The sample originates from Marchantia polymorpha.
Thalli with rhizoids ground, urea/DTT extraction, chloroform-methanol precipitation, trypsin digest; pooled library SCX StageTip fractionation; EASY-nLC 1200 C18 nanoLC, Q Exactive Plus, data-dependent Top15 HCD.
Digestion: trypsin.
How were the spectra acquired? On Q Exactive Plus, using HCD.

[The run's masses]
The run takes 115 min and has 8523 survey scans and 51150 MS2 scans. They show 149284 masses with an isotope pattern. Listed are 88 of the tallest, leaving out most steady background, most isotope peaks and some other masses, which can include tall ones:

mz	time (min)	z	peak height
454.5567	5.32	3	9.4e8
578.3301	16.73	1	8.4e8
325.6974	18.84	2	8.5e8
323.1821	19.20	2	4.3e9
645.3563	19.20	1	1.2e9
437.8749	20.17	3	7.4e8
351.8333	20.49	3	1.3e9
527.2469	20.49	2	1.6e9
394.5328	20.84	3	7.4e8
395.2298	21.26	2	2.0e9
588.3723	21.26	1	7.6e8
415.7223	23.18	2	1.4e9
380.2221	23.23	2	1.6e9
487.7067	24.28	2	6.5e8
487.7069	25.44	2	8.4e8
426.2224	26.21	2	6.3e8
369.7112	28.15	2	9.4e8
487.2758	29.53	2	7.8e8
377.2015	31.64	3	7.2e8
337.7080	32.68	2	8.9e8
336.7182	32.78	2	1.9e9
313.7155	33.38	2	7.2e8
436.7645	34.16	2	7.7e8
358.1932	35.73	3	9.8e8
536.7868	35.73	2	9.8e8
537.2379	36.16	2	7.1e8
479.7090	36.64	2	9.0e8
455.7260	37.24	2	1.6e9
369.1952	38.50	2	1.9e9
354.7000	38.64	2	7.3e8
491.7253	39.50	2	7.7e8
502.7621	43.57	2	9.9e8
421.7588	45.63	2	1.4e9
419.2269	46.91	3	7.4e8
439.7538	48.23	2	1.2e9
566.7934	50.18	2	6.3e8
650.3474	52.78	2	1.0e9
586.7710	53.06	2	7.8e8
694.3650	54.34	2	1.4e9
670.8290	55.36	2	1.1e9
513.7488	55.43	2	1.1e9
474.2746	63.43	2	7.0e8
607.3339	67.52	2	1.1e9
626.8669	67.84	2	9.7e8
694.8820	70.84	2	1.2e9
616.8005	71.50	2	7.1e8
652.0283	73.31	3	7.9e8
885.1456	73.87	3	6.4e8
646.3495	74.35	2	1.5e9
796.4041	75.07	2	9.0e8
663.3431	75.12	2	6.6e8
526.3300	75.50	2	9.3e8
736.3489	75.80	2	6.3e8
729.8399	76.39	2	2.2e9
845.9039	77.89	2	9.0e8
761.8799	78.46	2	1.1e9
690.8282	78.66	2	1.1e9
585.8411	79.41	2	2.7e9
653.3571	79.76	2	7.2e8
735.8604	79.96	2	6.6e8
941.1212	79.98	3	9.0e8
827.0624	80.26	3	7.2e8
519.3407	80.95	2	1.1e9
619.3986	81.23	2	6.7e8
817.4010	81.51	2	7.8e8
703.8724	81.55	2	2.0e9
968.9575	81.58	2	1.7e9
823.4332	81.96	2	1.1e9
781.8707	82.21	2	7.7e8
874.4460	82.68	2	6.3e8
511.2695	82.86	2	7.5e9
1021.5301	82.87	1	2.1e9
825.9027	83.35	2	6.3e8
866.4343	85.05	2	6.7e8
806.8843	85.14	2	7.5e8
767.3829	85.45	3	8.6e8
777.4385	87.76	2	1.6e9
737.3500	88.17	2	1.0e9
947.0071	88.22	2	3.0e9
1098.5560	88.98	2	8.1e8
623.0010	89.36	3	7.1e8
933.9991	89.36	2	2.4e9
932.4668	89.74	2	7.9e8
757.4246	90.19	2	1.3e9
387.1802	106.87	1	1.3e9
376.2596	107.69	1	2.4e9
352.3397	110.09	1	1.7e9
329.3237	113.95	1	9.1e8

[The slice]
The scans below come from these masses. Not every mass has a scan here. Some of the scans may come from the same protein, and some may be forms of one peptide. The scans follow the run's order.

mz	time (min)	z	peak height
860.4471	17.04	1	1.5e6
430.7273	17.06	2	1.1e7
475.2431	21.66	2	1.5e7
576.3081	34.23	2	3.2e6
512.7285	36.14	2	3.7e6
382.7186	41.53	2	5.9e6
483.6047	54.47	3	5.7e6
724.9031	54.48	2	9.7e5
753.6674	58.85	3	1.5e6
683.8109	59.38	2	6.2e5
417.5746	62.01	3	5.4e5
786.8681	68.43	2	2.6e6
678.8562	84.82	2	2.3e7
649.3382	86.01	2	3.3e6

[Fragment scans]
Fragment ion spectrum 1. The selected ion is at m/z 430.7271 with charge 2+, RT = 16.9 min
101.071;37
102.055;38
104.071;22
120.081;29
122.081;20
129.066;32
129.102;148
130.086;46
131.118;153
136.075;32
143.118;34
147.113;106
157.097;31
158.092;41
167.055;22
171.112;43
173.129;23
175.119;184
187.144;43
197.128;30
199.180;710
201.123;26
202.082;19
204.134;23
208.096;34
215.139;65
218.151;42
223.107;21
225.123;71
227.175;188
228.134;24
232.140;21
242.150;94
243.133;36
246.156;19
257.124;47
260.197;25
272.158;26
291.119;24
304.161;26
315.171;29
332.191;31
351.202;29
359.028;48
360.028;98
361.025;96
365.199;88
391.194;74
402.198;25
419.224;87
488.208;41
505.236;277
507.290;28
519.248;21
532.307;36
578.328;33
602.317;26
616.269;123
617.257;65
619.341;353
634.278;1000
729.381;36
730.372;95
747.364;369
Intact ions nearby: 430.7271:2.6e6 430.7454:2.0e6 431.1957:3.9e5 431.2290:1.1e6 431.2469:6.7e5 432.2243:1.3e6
ID: LLENSER [almost certain]
Matched peaks:
102.06: immonium E
158.09: y1-NH3
175.12: y1
199.18: a2
202.08: internal-NS
215.14: internal-LE-CO
225.12: internal-LE-H2O
227.18: b2
243.13: internal-LE
304.16: y2
391.19: y3
488.21: y4-NH3
505.24: y4
616.27: y5-H2O
617.26: y5-NH3
634.28: y5
747.36: y6
Probably co-isolated: IQSLSNAK, 2+, precursor 430.75. Ions: y1 147.11, y2 218.15, b2 242.15, y3 332.19, y4 419.22, y5 532.31, y6 619.34

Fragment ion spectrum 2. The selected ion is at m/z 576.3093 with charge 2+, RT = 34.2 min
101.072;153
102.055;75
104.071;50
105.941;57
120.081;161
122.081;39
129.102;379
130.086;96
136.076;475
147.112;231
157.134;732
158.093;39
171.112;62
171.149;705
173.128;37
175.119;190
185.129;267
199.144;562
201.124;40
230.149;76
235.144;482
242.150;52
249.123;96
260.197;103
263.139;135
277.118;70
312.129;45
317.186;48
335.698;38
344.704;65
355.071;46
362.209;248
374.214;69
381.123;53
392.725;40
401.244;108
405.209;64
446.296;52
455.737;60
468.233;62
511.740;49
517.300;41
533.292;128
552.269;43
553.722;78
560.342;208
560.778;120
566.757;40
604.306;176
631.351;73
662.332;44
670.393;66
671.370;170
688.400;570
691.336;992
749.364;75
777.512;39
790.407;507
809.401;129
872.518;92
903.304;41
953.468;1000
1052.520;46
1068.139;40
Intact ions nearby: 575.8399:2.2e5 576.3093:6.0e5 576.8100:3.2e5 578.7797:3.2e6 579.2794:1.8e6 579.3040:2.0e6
ID: VVYVSTEQAR [almost certain]
Matched peaks:
101.07: immonium Q
102.06: immonium E
136.08: immonium Y
158.09: y1-NH3
171.15: a2
175.12: y1
199.14: b2
235.14: internal-VY-CO
263.14: internal-VY
362.21: b3
374.21: y3
468.23: y8-H2O^2+
604.31: y5
631.35: b6-H2O
691.34: y6
790.41: y7
953.47: y8

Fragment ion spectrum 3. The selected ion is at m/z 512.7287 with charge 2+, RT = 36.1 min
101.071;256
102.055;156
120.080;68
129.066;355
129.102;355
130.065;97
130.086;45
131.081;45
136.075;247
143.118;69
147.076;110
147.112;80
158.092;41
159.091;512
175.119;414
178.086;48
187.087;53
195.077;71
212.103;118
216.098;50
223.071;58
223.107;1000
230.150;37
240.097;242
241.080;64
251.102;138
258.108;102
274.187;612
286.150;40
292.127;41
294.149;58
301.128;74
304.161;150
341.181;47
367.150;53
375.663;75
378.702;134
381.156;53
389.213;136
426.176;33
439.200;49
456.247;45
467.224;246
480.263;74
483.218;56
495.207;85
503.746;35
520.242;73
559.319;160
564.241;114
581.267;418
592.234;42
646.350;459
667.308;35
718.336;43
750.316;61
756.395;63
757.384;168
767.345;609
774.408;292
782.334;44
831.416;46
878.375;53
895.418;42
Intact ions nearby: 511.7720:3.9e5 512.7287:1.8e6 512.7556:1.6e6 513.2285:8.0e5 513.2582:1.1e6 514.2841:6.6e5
ID: EQWNYER [almost certain]
Matched peaks:
101.07: immonium Q
102.06: a1
136.08: immonium Y
158.09: y1-NH3
159.09: immonium W
175.12: y1
240.10: b2-H2O
241.08: b2-NH3
258.11: b2
286.15: y2-H2O
304.16: y2
375.66: y5-NH3^2+
426.18: b3-H2O
439.20: y6-H2O^2+
467.22: y3
564.24: y4-NH3
581.27: y4
750.32: y5-NH3
767.35: y5
878.38: y6-NH3
Probably co-isolated: SYQSGIDVR, 2+, precursor 512.76. Ions: b2 251.10, y2 274.19, y3 389.21, y5 559.32, y6 646.35, y7 774.41

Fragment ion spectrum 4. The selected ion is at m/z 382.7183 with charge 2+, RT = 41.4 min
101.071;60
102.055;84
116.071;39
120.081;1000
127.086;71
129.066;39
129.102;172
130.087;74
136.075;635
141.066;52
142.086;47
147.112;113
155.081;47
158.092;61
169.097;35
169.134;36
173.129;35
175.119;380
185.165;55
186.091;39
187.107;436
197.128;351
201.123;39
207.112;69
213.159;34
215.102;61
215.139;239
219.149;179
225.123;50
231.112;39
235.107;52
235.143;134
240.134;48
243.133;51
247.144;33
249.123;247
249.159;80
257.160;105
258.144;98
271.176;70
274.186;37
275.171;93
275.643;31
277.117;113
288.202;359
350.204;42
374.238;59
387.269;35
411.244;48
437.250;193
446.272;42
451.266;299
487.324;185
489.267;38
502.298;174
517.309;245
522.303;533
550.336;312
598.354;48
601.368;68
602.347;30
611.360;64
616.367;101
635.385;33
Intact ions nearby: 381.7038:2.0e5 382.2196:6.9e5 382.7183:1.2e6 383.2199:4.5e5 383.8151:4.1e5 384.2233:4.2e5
ID: YVGANIK [more likely than not]
Matched peaks:
129.10: y1-H2O
130.09: y1-NH3
136.08: immonium Y
147.11: y1
235.14: a2
374.24: y3
502.30: y5
601.37: y6

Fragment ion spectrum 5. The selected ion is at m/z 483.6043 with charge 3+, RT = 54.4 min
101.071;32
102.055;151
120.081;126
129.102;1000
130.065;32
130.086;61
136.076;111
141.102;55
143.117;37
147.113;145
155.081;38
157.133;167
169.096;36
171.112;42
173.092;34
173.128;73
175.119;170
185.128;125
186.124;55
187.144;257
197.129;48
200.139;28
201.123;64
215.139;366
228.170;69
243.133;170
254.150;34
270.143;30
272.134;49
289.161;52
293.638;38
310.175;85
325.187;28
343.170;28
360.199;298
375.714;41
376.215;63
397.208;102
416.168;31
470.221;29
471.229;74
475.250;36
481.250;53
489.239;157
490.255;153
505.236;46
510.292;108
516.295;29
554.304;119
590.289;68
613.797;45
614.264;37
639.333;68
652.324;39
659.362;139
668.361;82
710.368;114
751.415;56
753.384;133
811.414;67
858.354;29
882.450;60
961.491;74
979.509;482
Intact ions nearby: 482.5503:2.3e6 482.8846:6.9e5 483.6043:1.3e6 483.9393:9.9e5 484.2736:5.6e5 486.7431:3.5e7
ID: IEVKPATAELSYK [almost certain]
Matched peaks:
102.06: immonium E
129.10: y1-H2O
130.09: y1-NH3
136.08: immonium Y
147.11: y1
215.14: a2
243.13: b2
270.14: internal-PAT
310.18: y2
397.21: y3
470.22: internal-PATAE
481.25: y9-H2O^2+
490.26: y9^2+
510.29: y4
554.30: y10^2+
639.33: y5
659.36: y12-H2O^2+
668.36: y12^2+
710.37: y6
811.41: y7
882.45: y8
961.49: y9-H2O
979.51: y9

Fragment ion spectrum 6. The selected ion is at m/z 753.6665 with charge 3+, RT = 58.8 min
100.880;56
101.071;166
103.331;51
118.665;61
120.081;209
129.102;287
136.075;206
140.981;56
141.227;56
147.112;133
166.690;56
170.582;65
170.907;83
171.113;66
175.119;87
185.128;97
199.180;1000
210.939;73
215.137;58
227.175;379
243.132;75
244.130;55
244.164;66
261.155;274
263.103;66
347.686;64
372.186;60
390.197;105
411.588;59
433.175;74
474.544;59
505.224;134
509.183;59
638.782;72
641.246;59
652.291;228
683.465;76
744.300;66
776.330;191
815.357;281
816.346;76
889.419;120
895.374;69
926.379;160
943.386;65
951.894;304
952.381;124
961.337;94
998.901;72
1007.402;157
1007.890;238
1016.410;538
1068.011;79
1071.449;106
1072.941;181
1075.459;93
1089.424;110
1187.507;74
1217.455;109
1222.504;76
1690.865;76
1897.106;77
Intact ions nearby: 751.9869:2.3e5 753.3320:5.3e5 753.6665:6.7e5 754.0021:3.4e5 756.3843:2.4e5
ID: LLENSERDDDGAQYFDENK at M+1 [almost certain]
Matched peaks:
101.07: immonium Q
120.08: immonium F
129.10: y1-H2O
136.08: immonium Y
147.11: y1
199.18: a2
215.14: internal-LE-CO
227.18: b2
243.13: internal-LE
244.13: y2-NH3
261.16: y2
263.10: internal-FD
372.19: y3-H2O
390.20: y3
505.22: y4
652.29: y5
815.36: y6
926.38: y7-NH3
951.89: y16^2+
1007.40: y17-H2O^2+
1007.89: y17-NH3^2+
1016.41: y17^2+
1072.94: y18^2+
1187.51: b10

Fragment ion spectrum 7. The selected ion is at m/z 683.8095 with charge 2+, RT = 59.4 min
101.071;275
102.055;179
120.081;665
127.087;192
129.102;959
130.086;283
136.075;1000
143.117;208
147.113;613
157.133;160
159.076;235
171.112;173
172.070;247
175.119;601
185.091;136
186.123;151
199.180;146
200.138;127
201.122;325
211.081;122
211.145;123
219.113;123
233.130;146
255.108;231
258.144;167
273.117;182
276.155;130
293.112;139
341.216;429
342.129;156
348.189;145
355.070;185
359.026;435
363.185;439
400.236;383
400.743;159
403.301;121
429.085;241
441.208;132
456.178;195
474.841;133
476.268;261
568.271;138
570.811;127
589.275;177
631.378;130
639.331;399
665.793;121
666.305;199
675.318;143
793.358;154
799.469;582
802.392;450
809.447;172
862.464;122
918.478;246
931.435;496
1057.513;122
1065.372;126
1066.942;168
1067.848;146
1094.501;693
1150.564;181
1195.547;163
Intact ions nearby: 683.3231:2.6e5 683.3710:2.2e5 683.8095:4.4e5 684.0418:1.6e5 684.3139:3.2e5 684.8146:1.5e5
ID: NGTYEYYLSEK [almost certain]
Matched peaks:
102.06: immonium E
129.10: y1-H2O
130.09: y1-NH3
136.08: immonium Y
147.11: y1
172.07: b2
255.11: b3-H2O
258.14: y2-H2O
273.12: b3
276.16: y2
363.19: y3
476.27: y4
589.28: y9-H2O^2+
639.33: y5
802.39: y6
931.44: y7
1094.50: y8
1195.55: y9

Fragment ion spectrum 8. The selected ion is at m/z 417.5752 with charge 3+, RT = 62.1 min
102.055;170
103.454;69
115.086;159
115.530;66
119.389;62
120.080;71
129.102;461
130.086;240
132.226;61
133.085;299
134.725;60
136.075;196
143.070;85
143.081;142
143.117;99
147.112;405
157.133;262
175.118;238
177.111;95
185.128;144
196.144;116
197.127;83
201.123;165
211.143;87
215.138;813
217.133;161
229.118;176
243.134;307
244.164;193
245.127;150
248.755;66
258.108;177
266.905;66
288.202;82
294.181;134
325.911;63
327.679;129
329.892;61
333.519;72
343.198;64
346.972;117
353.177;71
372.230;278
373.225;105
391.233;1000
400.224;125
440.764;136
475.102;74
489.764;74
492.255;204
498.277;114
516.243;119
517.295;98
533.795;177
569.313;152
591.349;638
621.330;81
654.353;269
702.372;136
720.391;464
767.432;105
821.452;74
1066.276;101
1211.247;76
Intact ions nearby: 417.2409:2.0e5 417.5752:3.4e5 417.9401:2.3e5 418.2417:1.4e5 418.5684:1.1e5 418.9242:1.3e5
ID: IAADLLHEQLK [almost certain]
Matched peaks:
102.06: immonium E
129.10: y1-H2O
130.09: y1-NH3
147.11: y1
157.13: a2
185.13: b2
258.11: internal-AAD
327.68: y5^2+
353.18: b4-H2O
440.76: y7^2+
489.76: y8-NH3^2+
498.28: y8^2+
517.30: y4
533.80: y9^2+
569.31: y10^2+
654.35: y5
767.43: y6

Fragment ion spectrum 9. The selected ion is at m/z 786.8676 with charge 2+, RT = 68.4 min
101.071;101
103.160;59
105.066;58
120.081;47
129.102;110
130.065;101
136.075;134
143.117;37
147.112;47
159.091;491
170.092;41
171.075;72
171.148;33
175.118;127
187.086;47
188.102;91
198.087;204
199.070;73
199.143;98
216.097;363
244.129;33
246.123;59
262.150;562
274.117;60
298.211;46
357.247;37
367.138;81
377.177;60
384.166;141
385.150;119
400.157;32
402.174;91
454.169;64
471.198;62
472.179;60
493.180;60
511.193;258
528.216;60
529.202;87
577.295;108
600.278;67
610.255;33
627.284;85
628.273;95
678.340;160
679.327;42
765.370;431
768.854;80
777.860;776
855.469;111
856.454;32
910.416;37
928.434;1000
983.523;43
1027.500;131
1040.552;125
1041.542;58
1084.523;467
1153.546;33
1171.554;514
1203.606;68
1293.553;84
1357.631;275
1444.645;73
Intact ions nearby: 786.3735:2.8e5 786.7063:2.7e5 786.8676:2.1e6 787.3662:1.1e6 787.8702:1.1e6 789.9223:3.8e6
ID: QSWSGVYSTSLDSR [almost certain]
Matched peaks:
101.07: a1
136.08: immonium Y
159.09: immonium W
175.12: y1
188.10: a2
198.09: b2-H2O
199.07: b2-NH3
216.10: b2
244.13: internal-SGV
246.12: internal-SW-CO
262.15: y2
274.12: internal-SW
377.18: y3
384.17: b3-H2O
385.15: b3-NH3
402.17: b3
471.20: b4-H2O
472.18: b4-NH3
528.22: b5-H2O
529.20: b5-NH3
577.30: y5
627.28: b6-H2O
628.27: b6-NH3
678.34: y6
679.33: y12^2+
765.37: y7
777.86: prec-H2O^2+
910.42: y8-H2O
928.43: y8
1027.50: y9
1084.52: y10
1153.55: y11-H2O
1171.55: y11
1357.63: y12

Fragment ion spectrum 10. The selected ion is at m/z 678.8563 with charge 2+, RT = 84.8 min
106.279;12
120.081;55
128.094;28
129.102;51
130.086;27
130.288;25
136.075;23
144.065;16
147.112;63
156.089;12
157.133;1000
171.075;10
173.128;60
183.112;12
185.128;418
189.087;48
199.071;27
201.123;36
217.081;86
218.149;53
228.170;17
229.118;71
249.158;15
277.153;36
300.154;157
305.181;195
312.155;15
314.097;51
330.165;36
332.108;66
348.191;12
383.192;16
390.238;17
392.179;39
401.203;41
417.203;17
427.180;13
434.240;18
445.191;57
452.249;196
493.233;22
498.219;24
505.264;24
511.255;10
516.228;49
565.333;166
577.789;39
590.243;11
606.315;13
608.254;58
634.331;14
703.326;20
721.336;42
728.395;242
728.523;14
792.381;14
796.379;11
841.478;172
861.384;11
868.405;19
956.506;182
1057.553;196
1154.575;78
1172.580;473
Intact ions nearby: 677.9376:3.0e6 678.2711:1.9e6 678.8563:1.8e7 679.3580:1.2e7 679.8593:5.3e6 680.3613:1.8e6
ID: ALDTDLYLFSAK [almost certain]
Matched peaks:
120.08: immonium F
129.10: y1-H2O
130.09: y1-NH3
136.08: immonium Y
147.11: y1
157.13: a2
185.13: b2
189.09: internal-DT-CO
199.07: internal-DT-H2O
201.12: y2-NH3
217.08: internal-DT
218.15: y2
229.12: internal-LD
249.16: internal-LY-CO
277.15: internal-LY
300.15: b3
305.18: y3
312.16: internal-LDT-H2O
314.10: internal-DTD-H2O
330.17: internal-LDT
332.11: internal-DTD
348.19: internal-LFS
383.19: b4-H2O
390.24: internal-LYL
392.18: internal-DLY
401.20: b4
434.24: y4-H2O
445.19: internal-LDTD
452.25: y4
498.22: b5-H2O
505.26: internal-DLYL
511.26: internal-YLFS
516.23: b5
565.33: y5
577.79: y10-H2O^2+
634.33: y11-H2O^2+
728.40: y6
792.38: b7
841.48: y7
956.51: y8
1057.55: y9
1154.58: y10-H2O
1172.58: y10

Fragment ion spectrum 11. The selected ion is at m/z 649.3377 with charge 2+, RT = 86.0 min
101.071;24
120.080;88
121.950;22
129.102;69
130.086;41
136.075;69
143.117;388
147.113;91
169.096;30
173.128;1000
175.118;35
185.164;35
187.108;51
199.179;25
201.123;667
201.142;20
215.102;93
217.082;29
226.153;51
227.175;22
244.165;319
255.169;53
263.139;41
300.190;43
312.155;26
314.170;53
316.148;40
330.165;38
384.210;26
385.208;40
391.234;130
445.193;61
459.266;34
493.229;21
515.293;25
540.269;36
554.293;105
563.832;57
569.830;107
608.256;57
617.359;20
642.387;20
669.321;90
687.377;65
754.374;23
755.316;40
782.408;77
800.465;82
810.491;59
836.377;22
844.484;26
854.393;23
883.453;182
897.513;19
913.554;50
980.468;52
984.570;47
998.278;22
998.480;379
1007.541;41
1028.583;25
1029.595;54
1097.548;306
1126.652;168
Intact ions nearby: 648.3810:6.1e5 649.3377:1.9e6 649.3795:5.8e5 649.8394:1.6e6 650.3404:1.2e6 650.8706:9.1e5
ID: SLVDTLDYFPK [almost certain]
Matched peaks:
120.08: immonium F
129.10: y1-H2O
130.09: y1-NH3
136.08: immonium Y
147.11: y1
173.13: a2
187.11: internal-VD-CO
201.12: b2
215.10: internal-VD
217.08: internal-DT
226.15: y2-H2O
244.17: y2
300.19: b3
312.16: internal-DTL-H2O
316.15: internal-VDT
330.17: internal-DTL
391.23: y3
445.19: internal-DTLD
493.23: internal-TLDY
540.27: y9-H2O^2+
554.29: y4
669.32: y5
782.41: y6
883.45: y7
980.47: y8-H2O
998.48: y8
1097.55: y9

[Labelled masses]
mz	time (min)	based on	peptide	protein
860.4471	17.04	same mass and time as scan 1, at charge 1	LLENSER	Dolichyl-diphosphooligosaccharide--protein glycosyltransferase subunit 2 (A0A176WLM7)
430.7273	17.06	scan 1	LLENSER	Dolichyl-diphosphooligosaccharide--protein glycosyltransferase subunit 2 (A0A176WLM7)
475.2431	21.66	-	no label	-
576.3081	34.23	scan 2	VVYVSTEQAR	Dipeptidylpeptidase IV N-terminal domain-containing protein (A0AAF6B4S6)
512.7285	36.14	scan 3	EQWNYER	Glycosyl hydrolase family 88 (A0A176WK29)
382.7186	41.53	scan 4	YVGANIK (uncertain)	Dolichyl-diphosphooligosaccharide--protein glycosyltransferase subunit 2 (A0A176WLM7), if the peptide is right
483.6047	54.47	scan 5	IEVKPATAELSYK	Dolichyl-diphosphooligosaccharide--protein glycosyltransferase subunit 2 (A0A176WLM7)
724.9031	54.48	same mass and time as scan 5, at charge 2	IEVKPATAELSYK	Dolichyl-diphosphooligosaccharide--protein glycosyltransferase subunit 2 (A0A176WLM7)
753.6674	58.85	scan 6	LLENSERDDDGAQYFDENK at M+1	Dolichyl-diphosphooligosaccharide--protein glycosyltransferase subunit 2 (A0A176WLM7)
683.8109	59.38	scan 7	NGTYEYYLSEK	Glycosyl hydrolase family 88 (A0A176WK29)
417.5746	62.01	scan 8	IAADLLHEQLK	Glycosyl hydrolase family 88 (A0A176WK29)
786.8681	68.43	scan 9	QSWSGVYSTSLDSR	Dipeptidylpeptidase IV N-terminal domain-containing protein (A0AAF6B4S6)
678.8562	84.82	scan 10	ALDTDLYLFSAK	Dipeptidylpeptidase IV N-terminal domain-containing protein (A0AAF6B4S6)
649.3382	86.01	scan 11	SLVDTLDYFPK	Glycosyl hydrolase family 88 (A0A176WK29)

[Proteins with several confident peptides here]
- Scans 1, 5 and 6: 3 peptides of Dolichyl-diphosphooligosaccharide--protein glycosyltransferase subunit 2 (AXG93_3105s1190, A0A176WLM7). These scans cover residues 222-240 and 398-410 of its 695 residues. Scan 4 may belong here too.
- Scans 2, 9 and 10: 3 peptides of Dipeptidylpeptidase IV N-terminal domain-containing protein (Mp_4g00210, A0AAF6B4S6). These scans cover residues 265-274, 279-292 and 332-343 of its 796 residues.
- Scans 3, 7, 8 and 11: 4 peptides of Glycosyl hydrolase family 88 (AXG93_2153s1000, A0A176WK29). These scans cover residues 105-111, 181-191, 292-302 and 414-424 of its 445 residues.